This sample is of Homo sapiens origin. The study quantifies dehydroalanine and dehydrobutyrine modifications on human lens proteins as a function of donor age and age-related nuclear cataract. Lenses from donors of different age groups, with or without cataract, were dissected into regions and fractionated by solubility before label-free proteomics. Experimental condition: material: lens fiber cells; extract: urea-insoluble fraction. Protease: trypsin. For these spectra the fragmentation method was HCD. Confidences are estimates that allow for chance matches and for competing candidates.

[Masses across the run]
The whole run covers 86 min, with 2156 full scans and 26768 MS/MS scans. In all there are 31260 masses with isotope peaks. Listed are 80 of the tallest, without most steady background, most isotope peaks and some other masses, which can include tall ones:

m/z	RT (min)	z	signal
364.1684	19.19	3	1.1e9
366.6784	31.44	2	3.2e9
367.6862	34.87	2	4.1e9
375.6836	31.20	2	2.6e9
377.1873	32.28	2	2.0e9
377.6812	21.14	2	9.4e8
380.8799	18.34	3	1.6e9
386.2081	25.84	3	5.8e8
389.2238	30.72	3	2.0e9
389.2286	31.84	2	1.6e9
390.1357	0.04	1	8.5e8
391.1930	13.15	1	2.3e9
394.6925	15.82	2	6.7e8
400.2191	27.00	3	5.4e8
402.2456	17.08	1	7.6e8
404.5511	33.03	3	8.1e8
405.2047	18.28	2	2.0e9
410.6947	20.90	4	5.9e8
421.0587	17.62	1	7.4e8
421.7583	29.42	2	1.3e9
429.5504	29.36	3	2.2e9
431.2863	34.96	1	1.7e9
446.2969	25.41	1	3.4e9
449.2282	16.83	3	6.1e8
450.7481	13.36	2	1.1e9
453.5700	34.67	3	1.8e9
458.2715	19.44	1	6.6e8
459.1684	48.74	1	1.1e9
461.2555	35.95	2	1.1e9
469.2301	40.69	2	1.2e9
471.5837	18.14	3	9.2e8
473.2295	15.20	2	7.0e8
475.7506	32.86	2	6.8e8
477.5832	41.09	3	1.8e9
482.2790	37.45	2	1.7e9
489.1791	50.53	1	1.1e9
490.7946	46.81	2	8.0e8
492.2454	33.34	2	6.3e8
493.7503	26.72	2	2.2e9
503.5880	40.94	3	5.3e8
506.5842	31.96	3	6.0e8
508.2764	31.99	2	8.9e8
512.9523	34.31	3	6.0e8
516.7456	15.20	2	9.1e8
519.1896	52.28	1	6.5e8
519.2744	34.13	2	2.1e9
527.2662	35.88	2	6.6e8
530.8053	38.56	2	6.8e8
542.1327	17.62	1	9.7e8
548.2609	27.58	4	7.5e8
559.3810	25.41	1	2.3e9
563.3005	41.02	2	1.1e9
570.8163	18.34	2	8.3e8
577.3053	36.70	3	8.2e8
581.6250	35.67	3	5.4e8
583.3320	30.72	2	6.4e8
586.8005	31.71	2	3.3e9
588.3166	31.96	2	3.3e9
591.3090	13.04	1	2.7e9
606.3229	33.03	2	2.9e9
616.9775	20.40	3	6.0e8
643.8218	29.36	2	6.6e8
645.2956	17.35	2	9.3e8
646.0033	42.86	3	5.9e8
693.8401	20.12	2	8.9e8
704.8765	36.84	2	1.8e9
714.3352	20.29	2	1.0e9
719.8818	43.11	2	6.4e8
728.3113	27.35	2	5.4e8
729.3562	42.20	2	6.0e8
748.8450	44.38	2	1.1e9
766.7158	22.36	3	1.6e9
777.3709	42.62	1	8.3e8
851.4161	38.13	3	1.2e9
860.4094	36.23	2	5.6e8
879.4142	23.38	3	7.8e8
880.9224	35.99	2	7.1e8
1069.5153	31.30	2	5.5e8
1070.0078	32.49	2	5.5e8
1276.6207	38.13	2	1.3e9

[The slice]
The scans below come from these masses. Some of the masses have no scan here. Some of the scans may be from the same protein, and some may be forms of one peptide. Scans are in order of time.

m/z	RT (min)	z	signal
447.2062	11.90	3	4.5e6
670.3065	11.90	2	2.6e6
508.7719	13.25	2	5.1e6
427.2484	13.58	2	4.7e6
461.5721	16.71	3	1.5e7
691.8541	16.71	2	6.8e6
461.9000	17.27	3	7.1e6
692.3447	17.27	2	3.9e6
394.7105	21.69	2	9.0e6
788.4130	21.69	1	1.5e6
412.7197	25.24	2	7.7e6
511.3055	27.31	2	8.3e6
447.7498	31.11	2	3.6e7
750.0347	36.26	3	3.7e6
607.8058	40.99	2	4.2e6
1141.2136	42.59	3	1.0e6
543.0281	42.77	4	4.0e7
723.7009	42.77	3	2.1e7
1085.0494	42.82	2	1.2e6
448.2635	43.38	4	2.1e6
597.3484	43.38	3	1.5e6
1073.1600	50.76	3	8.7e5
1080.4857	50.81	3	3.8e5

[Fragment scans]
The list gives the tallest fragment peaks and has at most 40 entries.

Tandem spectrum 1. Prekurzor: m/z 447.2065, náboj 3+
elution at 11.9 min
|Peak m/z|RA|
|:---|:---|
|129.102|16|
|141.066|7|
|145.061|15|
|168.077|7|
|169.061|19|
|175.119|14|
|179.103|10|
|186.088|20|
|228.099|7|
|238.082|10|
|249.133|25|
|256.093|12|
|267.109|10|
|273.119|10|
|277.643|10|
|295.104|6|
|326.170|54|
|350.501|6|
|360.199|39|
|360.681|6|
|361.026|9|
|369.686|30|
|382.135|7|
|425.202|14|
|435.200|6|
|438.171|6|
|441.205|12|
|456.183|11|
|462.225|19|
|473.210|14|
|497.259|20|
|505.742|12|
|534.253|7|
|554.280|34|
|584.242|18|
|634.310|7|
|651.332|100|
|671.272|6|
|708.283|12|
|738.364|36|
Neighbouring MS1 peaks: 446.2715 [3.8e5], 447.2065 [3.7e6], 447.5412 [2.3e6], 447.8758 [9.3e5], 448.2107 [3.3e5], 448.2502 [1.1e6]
Matched peaks: int GS at 145.061 | b2-H2O at 168.077 | b2-NH3 at 169.061 | y1 at 175.119 | b2 at 186.088 | y4 2+ at 249.133 | b3-NH3 at 256.093 | b3 at 273.119 | y5 2+ at 277.643 | y6 2+ at 326.170 | y3 at 360.199 | y7-H2O 2+ at 360.681 | y7 2+ at 369.686 | y8-NH3 2+ at 425.202 | parent-H2O 3+ at 441.205 | b6-H2O at 456.183 | y9 2+ at 462.225 | y4 at 497.259 | y10 2+ at 505.742 | y11 2+ at 534.253 | y5 at 554.280 | b7-H2O at 584.242 | y6-NH3 at 634.310 | y6 at 651.332 | b8-H2O at 671.272 | y7 at 738.364
Sequence: QGSGSGQSPGHGQR (99%)
From: Hornerin (HRNR, Q86YZ3), a common contaminant

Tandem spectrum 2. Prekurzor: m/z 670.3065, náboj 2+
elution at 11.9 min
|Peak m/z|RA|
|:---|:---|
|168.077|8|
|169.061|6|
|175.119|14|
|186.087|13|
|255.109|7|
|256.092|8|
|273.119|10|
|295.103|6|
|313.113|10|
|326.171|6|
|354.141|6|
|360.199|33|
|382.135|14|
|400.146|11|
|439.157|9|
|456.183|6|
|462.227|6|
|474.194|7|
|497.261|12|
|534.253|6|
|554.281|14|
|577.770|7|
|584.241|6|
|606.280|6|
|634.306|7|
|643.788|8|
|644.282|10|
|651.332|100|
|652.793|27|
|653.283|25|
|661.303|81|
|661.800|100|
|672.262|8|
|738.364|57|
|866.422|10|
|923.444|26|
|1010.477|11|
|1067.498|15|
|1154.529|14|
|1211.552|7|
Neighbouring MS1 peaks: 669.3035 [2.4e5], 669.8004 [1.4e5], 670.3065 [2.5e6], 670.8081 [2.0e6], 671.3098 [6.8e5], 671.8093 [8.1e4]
The same neutral mass as scan 1, at another charge and at about the same time. Recurring here: that scan's y1, y3, y4, y5, y6, y7, y9 2+ and y11 2+.
Matched peaks: b2-H2O at 168.077 | b2-NH3 at 169.061 | y1 at 175.119 | b2 at 186.087 | b3-H2O at 255.109 | b3-NH3 at 256.092 | b3 at 273.119 | b4-NH3 at 313.113 | y3 at 360.199 | b5-NH3 at 400.146 | b6-H2O at 456.183 | y9 2+ at 462.227 | b6 at 474.194 | y4 at 497.261 | y11 2+ at 534.253 | y5 at 554.281 | y12 2+ at 577.770 | b7-H2O at 584.241 | y13 2+ at 606.280 | y6-NH3 at 634.306 | y6 at 651.332 | parent-H2O 2+ at 661.303 | parent-NH3 2+ at 661.800 | b8-NH3 at 672.262 | y7 at 738.364 | y8 at 866.422 | y9 at 923.444 | y10 at 1010.477 | y11 at 1067.498 | y12 at 1154.529 | y13 at 1211.552
Sequence: QGSGSGQSPGHGQR (99%)
From: Hornerin (HRNR, Q86YZ3), a common contaminant

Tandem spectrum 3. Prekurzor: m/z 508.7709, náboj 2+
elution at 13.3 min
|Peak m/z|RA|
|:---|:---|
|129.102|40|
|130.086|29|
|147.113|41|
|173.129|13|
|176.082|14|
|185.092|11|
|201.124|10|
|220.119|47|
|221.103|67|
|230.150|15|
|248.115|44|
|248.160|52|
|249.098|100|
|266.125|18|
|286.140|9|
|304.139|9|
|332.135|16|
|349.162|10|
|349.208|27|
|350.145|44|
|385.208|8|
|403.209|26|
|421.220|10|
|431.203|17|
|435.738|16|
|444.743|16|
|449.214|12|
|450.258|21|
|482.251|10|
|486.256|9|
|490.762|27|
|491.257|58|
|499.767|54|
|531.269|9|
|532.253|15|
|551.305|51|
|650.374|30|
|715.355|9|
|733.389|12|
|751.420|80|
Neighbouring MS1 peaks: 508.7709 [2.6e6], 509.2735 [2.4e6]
Matched peaks: y1-H2O at 129.102 | y1-NH3 at 130.086 | y1 at 147.113 | int TV-CO at 173.129 | int TV at 201.124 | y2-H2O at 230.150 | b2-H2O at 248.115 | y2 at 248.160 | b2-NH3 at 249.098 | b2 at 266.125 | b3-H2O at 349.162 | y3 at 349.208 | b3-NH3 at 350.145 | y8-H2O 2+ at 435.738 | y8 2+ at 444.743 | b4-NH3 at 449.214 | y4 at 450.258 | parent-H2O 2+ at 499.767 | y5 at 551.305 | y6 at 650.374 | y7 at 751.420
Sequence: QHTVTTTTK (99%)
From: Major prion protein (PRNP, P04156)

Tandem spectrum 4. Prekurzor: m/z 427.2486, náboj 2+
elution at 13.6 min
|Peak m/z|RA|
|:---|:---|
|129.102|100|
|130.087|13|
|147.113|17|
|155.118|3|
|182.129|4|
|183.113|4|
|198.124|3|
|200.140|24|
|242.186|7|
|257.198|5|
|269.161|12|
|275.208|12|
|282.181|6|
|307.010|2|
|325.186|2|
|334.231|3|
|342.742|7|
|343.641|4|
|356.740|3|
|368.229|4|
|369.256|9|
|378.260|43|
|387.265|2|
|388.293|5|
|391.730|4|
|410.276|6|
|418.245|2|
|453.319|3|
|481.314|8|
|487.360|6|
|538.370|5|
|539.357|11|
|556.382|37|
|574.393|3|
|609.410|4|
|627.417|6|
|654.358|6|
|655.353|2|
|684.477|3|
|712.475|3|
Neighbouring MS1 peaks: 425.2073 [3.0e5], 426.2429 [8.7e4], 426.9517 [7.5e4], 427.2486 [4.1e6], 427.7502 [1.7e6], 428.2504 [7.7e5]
Matched peaks: y1-H2O at 129.102 | y1-NH3 at 130.087 | y1 at 147.113 | b2-H2O at 182.129 | b2-NH3 at 183.113 | b2 at 200.140 | int LK at 242.186 | y2-H2O at 257.198 | b3-H3PO4 at 269.161 | y2 at 275.208 | y6-H3PO4 2+ at 342.742 | b4-H3PO4 at 368.229 | parent-H3PO4 2+ at 378.260 | y3 at 388.293 | y6 2+ at 391.730 | parent-H2O 2+ at 418.245 | b5-H3PO4 at 481.314 | y4 at 487.360 | y5-H3PO4 at 556.382 | b6-H3PO4 at 609.410 | y5 at 654.358 | y6-H3PO4 at 684.477
Sequence: AKS(+79.97)VLKK (99%)
From: Solute carrier family 2, facilitated glucose transporter member 1 (SLC2A1, P11166) (or a close relative)

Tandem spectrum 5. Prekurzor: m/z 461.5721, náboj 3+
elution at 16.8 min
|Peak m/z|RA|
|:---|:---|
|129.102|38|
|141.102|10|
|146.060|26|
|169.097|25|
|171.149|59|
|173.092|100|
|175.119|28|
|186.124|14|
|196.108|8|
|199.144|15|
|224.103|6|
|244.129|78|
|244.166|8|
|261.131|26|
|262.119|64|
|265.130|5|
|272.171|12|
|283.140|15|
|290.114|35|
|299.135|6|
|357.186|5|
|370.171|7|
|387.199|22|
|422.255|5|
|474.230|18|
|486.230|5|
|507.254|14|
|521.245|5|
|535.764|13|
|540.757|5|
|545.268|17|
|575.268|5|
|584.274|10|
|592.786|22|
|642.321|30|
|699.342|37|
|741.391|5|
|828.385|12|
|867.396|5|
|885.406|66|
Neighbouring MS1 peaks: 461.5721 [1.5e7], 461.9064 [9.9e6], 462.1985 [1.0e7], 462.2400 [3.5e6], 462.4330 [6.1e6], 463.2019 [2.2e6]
Matched peaks: int PA-CO at 141.102 | int PA at 169.097 | a2 at 171.149 | y1 at 175.119 | int GK at 186.124 | b2 at 199.144 | int NGKG at 357.186 | y3-NH3 at 370.171 | y3 at 387.199 | y4 at 474.230 | y10 2+ at 507.254 | y11 2+ at 535.764 | y5 at 545.268 | y12-NH3 2+ at 584.274 | y12 2+ at 592.786 | y6 at 642.321 | y7 at 699.342 | b8 at 741.391 | y8 at 828.385 | y9-H2O at 867.396 | y9 at 885.406
Sequence: VVNGKGEGPASPDR (99%)
From: Neuronal cell adhesion molecule (NRCAM, Q92823)

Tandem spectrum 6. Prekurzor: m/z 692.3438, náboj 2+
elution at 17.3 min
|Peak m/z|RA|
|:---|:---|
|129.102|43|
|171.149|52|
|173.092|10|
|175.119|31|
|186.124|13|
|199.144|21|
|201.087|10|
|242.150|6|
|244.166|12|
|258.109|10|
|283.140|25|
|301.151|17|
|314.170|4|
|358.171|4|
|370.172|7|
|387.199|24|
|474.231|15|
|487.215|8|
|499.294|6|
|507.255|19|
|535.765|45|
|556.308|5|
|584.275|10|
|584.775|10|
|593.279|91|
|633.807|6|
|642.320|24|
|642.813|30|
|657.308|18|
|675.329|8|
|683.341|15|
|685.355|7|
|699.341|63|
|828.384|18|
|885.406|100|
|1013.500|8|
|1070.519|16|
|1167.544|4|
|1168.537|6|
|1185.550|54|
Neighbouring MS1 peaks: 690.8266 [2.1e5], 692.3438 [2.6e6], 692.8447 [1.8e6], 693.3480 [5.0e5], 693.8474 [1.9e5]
Against scan 5, this peptide measures about 0.98 Da heavier. The peaks in common include that scan's y3, y4, y6, y7, y8, y9, y10 2+ and y11 2+. Moved by the same mass, divided by the ion's charge: scan 5's y12 2+ to 593.279.
Matched peaks: a2 at 171.149 | y1 at 175.119 | int GK at 186.124 | b2 at 199.144 | int N(+0.98)GK at 301.151 | b3 at 314.170 | int N(+0.98)GKG at 358.171 | y3-NH3 at 370.172 | y3 at 387.199 | y4 at 474.231 | y10 2+ at 507.255 | y11 2+ at 535.765 | b6 at 556.308 | y12-H2O 2+ at 584.275 | y12-H2O 2+ M+1 at 584.775 | y12 2+ at 593.279 | y13-H2O 2+ at 633.807 | y6 at 642.320 | y13 2+ at 642.813 | parent-H2O 2+ at 683.341 | b7 at 685.355 | y7 at 699.341 | y8 at 828.384 | y9 at 885.406 | y10 at 1013.500 | y11 at 1070.519 | y12-H2O at 1167.544 | y12-H2O M+1 at 1168.537 | y12 at 1185.550
Sequence: VVN(+0.98)GKGEGPASPDR (99%)
From: Neuronal cell adhesion molecule (NRCAM, Q92823)

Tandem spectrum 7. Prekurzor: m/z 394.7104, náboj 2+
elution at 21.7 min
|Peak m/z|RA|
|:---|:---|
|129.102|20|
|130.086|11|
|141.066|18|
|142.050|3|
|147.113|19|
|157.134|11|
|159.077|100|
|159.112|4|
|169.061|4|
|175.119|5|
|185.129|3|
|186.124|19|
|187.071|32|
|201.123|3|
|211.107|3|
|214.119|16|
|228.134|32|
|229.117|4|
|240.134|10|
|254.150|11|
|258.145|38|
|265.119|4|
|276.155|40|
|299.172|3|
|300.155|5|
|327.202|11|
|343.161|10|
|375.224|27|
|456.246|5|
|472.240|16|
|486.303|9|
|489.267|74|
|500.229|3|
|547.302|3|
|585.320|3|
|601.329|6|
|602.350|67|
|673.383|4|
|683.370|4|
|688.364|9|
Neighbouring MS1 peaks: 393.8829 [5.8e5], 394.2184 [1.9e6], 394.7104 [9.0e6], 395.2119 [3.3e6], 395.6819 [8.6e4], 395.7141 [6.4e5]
Matched peaks: y1-H2O at 129.102 | y1-NH3 at 130.086 | y1 at 147.113 | int AI-CO at 157.134 | a2 at 159.077 | b2-H2O at 169.061 | int AI at 185.129 | int NV-CO at 186.124 | b2 at 187.071 | int VE-CO at 201.123 | int VE-H2O at 211.107 | int NV at 214.119 | int IN at 228.134 | int VE at 229.117 | y2-H2O at 258.145 | y2 at 276.155 | int AIN at 299.172 | b3 at 300.155 | int INV at 327.202 | int NVE at 343.161 | y3 at 375.224 | int INVE at 456.246 | y4-NH3 at 472.240 | y4 at 489.267 | y5-NH3 at 585.320 | y5 at 602.350 | y6 at 673.383
Sequence: DAINVEK (99%)
From: Ras-related protein Rab-39B (RAB39B, Q96DA2) (or a close relative)

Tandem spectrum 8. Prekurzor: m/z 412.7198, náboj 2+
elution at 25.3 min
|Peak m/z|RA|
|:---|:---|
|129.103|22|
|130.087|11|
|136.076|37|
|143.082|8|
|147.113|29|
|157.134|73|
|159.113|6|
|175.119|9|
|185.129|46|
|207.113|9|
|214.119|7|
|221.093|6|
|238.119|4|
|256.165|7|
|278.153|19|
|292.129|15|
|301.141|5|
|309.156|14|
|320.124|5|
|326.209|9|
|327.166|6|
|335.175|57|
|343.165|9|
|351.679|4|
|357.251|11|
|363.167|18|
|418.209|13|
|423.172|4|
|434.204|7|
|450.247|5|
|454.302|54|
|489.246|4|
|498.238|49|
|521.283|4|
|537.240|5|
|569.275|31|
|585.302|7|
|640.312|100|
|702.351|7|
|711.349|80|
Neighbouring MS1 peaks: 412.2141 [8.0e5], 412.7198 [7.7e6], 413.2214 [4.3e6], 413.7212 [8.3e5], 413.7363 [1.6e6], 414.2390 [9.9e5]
Matched peaks: y1-H2O at 129.103 | y1-NH3 at 130.087 | Imm-Y at 136.076 | int AA at 143.082 | y1 at 147.113 | a2 at 157.134 | b2 at 185.129 | int AAA at 214.119 | int YG at 221.093 | b3 at 256.165 | y2 at 278.153 | int AYG at 292.129 | y3 at 335.175 | int AAYG at 363.167 | int AYGM at 423.172 | y4 at 498.238 | y5 at 569.275 | y6 at 640.312 | y7 at 711.349
Sequence: LAAAYGMK (99%)
From: Ras-related protein Rab-39B (RAB39B, Q96DA2)

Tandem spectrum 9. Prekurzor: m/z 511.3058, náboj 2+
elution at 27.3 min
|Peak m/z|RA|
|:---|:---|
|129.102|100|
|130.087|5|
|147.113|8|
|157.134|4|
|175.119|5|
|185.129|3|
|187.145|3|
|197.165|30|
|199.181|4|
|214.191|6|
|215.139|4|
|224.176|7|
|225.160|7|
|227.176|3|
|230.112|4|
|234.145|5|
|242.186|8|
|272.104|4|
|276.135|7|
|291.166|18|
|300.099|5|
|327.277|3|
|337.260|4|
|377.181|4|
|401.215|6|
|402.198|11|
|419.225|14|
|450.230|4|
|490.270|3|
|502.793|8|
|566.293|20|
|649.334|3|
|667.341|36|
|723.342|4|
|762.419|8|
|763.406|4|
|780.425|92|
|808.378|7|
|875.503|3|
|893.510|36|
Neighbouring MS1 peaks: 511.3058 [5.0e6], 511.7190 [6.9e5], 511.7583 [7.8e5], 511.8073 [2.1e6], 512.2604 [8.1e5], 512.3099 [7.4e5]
Matched peaks: y1-H2O at 129.102 | y1-NH3 at 130.087 | y1 at 147.113 | int LT-CO at 187.145 | int IL-CO at 199.181 | a2 at 214.191 | int LT at 215.139 | b2-H2O at 224.176 | b2-NH3 at 225.160 | int IL at 227.176 | y2 at 234.145 | b2 at 242.186 | int FQ at 276.135 | y3 at 291.166 | a3 at 327.277 | b3-H2O at 337.260 | int TFQ at 377.181 | y4-H2O at 401.215 | y4-NH3 at 402.198 | y4 at 419.225 | int LTFQ at 490.270 | parent-NH3 2+ at 502.793 | y5 at 566.293 | y6-H2O at 649.334 | y6 at 667.341 | y7-H2O at 762.419 | y7-NH3 at 763.406 | y7 at 780.425 | b8 at 875.503 | y8 at 893.510
Sequence: KILTFQGSK (99%)
From: Neuronal cell adhesion molecule (NRCAM, Q92823)

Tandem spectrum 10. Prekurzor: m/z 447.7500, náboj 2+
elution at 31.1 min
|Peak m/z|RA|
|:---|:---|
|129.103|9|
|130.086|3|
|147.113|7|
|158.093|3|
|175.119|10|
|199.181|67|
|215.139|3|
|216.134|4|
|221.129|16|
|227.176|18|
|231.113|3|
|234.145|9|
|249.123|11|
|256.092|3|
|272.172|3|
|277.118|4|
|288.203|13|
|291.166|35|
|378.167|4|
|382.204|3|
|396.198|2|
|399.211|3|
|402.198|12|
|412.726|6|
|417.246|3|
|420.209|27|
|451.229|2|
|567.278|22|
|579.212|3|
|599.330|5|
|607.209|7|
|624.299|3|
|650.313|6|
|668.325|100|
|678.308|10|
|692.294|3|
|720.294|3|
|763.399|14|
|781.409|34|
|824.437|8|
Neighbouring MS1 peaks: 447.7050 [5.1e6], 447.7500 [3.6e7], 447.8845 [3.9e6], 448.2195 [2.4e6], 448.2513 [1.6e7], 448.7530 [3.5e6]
Compared with scan 9, the neutral mass is about 127.11 Da lighter. The peaks in common include that scan's y1, y2 and y3.
Matched peaks: y1-H2O at 129.103 | y1-NH3 at 130.086 | y1 at 147.113 | a2 at 199.181 | int LT at 215.139 | y2-H2O at 216.134 | int TF-CO at 221.129 | b2 at 227.176 | int TF-H2O at 231.113 | y2 at 234.145 | int TF at 249.123 | int FQ(+0.98) at 277.118 | y3 at 291.166 | int TFQ(+0.98) at 378.167 | y7-H2O 2+ at 382.204 | y4-H2O at 402.198 | y4 at 420.209 | y5 at 567.278 | y6-H2O at 650.313 | y6 at 668.325 | y7-H2O at 763.399 | y7 at 781.409
Sequence: ILTFQ(+0.98)GSK (99%)
From: Neuronal cell adhesion molecule (NRCAM, Q92823)

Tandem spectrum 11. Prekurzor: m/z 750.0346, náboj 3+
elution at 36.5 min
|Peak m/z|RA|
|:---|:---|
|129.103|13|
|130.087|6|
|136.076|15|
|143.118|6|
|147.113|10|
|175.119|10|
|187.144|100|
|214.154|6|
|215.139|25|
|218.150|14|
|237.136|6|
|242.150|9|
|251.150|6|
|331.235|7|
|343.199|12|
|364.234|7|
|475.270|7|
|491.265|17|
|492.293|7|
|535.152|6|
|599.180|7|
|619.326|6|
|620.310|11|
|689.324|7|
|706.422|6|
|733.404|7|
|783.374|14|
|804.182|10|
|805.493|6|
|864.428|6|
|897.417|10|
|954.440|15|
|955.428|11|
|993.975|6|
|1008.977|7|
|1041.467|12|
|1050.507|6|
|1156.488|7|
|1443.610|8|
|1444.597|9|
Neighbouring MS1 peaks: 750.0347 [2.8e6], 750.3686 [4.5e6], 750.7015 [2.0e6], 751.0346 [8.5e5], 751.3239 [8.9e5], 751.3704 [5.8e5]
Matched peaks: y1-H2O at 129.103 | y1-NH3 at 130.087 | Imm-Y at 136.076 | y1 at 147.113 | a2 at 187.144 | int LQ-CO at 214.154 | b2 at 215.139 | y2 at 218.150 | int HV at 237.136 | int LQ at 242.150 | int IH at 251.150 | y3 at 331.235 | b3 at 343.199 | int IIH at 364.234 | y4 at 491.265 | int QIIH at 492.293 | y5 at 620.310 | b6 at 706.422 | y6 at 783.374 | b7 at 805.493 | y7 at 897.417 | y8 at 954.440 | y18-NH3 2+ at 1008.977 | y9 at 1041.467 | y10 at 1156.488 | y13 at 1443.610
Sequence: TLQIIHVSEADSGNYQ(+0.98)C(+57.02)IAK (90%) or TLQIIHVSEADSGN(+0.98)YQC(+57.02)IAK (5%)
From: Neuronal cell adhesion molecule (NRCAM, Q92823)

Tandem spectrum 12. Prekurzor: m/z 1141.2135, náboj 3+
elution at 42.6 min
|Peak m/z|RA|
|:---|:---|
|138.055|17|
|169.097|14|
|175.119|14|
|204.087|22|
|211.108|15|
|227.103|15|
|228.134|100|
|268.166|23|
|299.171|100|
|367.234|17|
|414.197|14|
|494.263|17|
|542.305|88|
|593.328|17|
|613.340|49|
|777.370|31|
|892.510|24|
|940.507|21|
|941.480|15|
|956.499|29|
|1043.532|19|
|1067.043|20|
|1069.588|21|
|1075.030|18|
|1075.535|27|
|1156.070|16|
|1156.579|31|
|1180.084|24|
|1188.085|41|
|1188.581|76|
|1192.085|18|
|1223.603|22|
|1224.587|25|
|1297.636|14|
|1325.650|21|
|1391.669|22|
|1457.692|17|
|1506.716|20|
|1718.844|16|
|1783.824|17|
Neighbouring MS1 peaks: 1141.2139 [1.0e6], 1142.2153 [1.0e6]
Matched peaks: int AP at 169.097 | y1 at 175.119 | b2-NH3 at 211.108 | int PE at 227.103 | b2 at 228.134 | int PAV at 268.166 | b3 at 299.171 | int PAVV at 367.234 | int ALND at 414.197 | int PEPAV at 494.263 | y5 at 542.305 | int PEPAVV at 593.328 | y6 at 613.340 | y9 at 956.499 | y10 at 1069.588 | y21 2+ at 1075.030 | y21 2+ M+1 at 1075.535 | y23 2+ at 1188.085 | y23 2+ M+1 at 1188.581 | y24 2+ at 1223.603 | y26 2+ at 1325.650 | y14 at 1457.692
Sequence: VQALNDMGFAPEPAVVMGHSGEDLPM(+15.99)VAPGNVR (90%)
From: Neuronal cell adhesion molecule (NRCAM, Q92823)

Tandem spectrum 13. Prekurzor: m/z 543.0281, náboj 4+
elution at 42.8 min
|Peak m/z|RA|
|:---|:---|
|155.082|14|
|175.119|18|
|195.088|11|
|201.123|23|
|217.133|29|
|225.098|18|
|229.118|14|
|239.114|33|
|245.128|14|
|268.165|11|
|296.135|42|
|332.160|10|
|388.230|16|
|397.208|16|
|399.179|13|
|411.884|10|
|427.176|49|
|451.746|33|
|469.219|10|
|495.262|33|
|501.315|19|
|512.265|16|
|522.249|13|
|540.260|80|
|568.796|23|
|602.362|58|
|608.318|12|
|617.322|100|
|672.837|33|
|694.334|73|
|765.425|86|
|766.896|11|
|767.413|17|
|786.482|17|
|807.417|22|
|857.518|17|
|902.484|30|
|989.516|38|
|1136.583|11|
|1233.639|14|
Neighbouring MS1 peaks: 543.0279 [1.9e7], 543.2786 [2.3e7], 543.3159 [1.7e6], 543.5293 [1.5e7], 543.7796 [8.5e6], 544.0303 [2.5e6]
Matched peaks: int PG at 155.082 | y1 at 175.119 | int HG at 195.088 | int PF-CO at 217.133 | int SH at 225.098 | b2 at 239.114 | int PF at 245.128 | int LPG at 268.165 | b3 at 296.135 | int PFS at 332.160 | y3 at 388.230 | int PGLE at 397.208 | a4 at 399.179 | y10 3+ at 411.884 | b4 at 427.176 | y7 2+ at 451.746 | int PFSH at 469.219 | y8 2+ at 495.262 | y4 at 501.315 | a5 at 512.265 | b5-H2O at 522.249 | b5 at 540.260 | y9 2+ at 568.796 | y5 at 602.362 | y10-H2O 2+ at 608.318 | y10 2+ at 617.322 | y11-H2O 2+ at 672.837 | b7 at 694.334 | y6 at 765.425 | y13 2+ at 766.896 | b8 at 807.417 | y7 at 902.484 | y8 at 989.516 | y9 at 1136.583 | y10 at 1233.639
Sequence: THGMLPGLEPFSHYTLNVR (99%)
From: Neuronal cell adhesion molecule (NRCAM, Q92823)

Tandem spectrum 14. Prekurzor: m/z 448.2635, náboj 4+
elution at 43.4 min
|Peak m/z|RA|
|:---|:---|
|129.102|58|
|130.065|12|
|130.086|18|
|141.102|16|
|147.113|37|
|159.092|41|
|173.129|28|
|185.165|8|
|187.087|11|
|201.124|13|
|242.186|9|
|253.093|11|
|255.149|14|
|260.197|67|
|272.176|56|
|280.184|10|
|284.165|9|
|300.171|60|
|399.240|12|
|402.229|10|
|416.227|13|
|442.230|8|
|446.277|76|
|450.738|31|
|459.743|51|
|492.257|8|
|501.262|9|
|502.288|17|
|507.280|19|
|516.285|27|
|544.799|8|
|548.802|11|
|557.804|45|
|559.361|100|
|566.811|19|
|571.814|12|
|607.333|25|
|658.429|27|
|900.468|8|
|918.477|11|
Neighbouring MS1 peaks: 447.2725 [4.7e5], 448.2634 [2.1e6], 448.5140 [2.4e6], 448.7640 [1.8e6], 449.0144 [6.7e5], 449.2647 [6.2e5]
Matched peaks: y1-H2O at 129.102 | y1-NH3 at 130.086 | y1 at 147.113 | Imm-W at 159.092 | int LS-CO at 173.129 | int LS at 201.124 | y2-H2O at 242.186 | int HD at 253.093 | y2 at 260.197 | int LW-CO at 272.176 | y4 2+ at 280.184 | int LW at 300.171 | int VLW at 399.240 | b7 2+ at 416.227 | y3 at 446.277 | b8-H2O 2+ at 450.738 | b8 2+ at 459.743 | b9-H2O 2+ at 507.280 | b9 2+ at 516.285 | b10-H2O 2+ at 557.804 | y4 at 559.361 | b10 2+ at 566.811 | b11-H2O 2+ at 607.333 | y5 at 658.429 | b8-H2O at 900.468 | b8 at 918.477
Sequence: VKHDHTLSLTVLWLK (99%)
From: Neuronal cell adhesion molecule (NRCAM, Q92823)

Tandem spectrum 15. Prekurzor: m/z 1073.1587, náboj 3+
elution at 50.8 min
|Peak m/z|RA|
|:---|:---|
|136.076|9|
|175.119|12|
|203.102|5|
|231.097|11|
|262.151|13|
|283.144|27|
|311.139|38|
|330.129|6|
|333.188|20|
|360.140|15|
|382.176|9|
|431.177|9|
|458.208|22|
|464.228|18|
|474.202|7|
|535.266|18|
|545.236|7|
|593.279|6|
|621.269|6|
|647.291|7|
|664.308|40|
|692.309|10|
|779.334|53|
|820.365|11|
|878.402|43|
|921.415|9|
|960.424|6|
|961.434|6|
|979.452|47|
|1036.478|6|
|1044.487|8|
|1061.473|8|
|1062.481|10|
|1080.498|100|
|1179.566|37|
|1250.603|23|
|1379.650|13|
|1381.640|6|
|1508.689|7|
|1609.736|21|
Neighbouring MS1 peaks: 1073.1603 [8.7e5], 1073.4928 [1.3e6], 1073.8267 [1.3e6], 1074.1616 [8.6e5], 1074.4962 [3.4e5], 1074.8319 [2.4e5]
Matched peaks: Imm-Y at 136.076 | y1 at 175.119 | int TT at 203.102 | int TE at 231.097 | y2 at 262.151 | a2 at 283.144 | b2 at 311.139 | int EEA at 330.129 | y3 at 333.188 | int TEE at 360.140 | int FYA at 382.176 | int TEEA at 431.177 | b3 at 458.208 | y4 at 464.228 | int YFY at 474.202 | y5 at 535.266 | int YFYA at 545.236 | a4 at 593.279 | b4 at 621.269 | y6 at 664.308 | b5 at 692.309 | y7 at 779.334 | b6 at 820.365 | y8 at 878.402 | b7 at 921.415 | y9-H2O at 961.434 | y9 at 979.452 | b9-H2O at 1061.473 | y10-H2O at 1062.481 | y10 at 1080.498 | y11 at 1179.566 | y12 at 1250.603 | y13 at 1379.650 | y14 at 1508.689 | y15 at 1609.736
Sequence: FYFYAQTSAGSGSQITEEAVTTVDEAMASR (99%)
From: a variant or close relative of Neuronal cell adhesion molecule (NRCAM, Q92823)

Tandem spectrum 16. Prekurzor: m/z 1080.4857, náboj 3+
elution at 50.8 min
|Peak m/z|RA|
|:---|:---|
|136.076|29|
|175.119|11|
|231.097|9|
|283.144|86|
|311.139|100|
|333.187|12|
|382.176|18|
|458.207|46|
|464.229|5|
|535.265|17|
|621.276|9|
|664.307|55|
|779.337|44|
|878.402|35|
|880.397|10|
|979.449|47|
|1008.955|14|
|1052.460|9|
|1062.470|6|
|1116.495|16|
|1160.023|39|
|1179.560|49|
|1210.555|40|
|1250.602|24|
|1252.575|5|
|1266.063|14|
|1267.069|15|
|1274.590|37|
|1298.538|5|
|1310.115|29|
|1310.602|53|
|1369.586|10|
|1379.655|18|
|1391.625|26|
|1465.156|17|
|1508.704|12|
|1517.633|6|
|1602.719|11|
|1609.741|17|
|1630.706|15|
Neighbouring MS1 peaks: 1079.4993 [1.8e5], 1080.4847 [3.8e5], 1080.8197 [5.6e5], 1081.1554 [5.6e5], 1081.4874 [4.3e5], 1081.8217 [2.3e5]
Matched peaks: no ion series assigned
Sequence: none found

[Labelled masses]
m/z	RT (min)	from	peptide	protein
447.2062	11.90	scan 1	QGSGSGQSPGHGQR	HRNR, a contaminant
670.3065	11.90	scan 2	QGSGSGQSPGHGQR	HRNR, a contaminant
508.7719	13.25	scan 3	QHTVTTTTK	PRNP
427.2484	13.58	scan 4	AKS(+79.97)VLKK	SLC2A1 (or a close relative)
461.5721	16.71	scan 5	VVNGKGEGPASPDR	NRCAM
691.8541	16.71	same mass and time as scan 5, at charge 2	VVNGKGEGPASPDR	NRCAM
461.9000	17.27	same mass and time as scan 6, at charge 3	VVN(+0.98)GKGEGPASPDR	NRCAM
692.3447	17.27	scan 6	VVN(+0.98)GKGEGPASPDR	NRCAM
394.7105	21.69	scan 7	DAINVEK	RAB39B (or a close relative)
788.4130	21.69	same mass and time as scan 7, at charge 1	DAINVEK	RAB39B (or a close relative)
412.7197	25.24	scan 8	LAAAYGMK	RAB39B
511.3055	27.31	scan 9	KILTFQGSK	NRCAM
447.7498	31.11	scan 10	ILTFQ(+0.98)GSK	NRCAM
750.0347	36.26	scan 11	TLQIIHVSEADSGNYQ(+0.98)C(+57.02)IAK (site uncertain)	NRCAM
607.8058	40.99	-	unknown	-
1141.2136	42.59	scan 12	VQALNDMGFAPEPAVVMGHSGEDLPM(+15.99)VAPGNVR	NRCAM
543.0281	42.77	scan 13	THGMLPGLEPFSHYTLNVR	NRCAM
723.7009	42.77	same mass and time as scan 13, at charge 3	THGMLPGLEPFSHYTLNVR	NRCAM
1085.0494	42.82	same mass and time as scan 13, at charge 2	THGMLPGLEPFSHYTLNVR	NRCAM
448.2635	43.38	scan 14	VKHDHTLSLTVLWLK	NRCAM
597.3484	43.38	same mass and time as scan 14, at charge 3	VKHDHTLSLTVLWLK	NRCAM
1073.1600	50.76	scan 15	FYFYAQTSAGSGSQITEEAVTTVDEAMASR	a variant or close relative of NRCAM
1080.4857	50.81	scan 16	unknown	-

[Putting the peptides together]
- Scans 5, 6, 9, 10, 11, 12, 13, 14 and 15: 8 peptides of Neuronal cell adhesion molecule (NRCAM, Q92823) or of its close relatives.
- Scans 7 and 8: 2 peptides of Ras-related protein Rab-39B (RAB39B, Q96DA2). These scans cover residues 141-148 and 156-162 of its 213 residues. 1 of the peptides could also come from a close relative.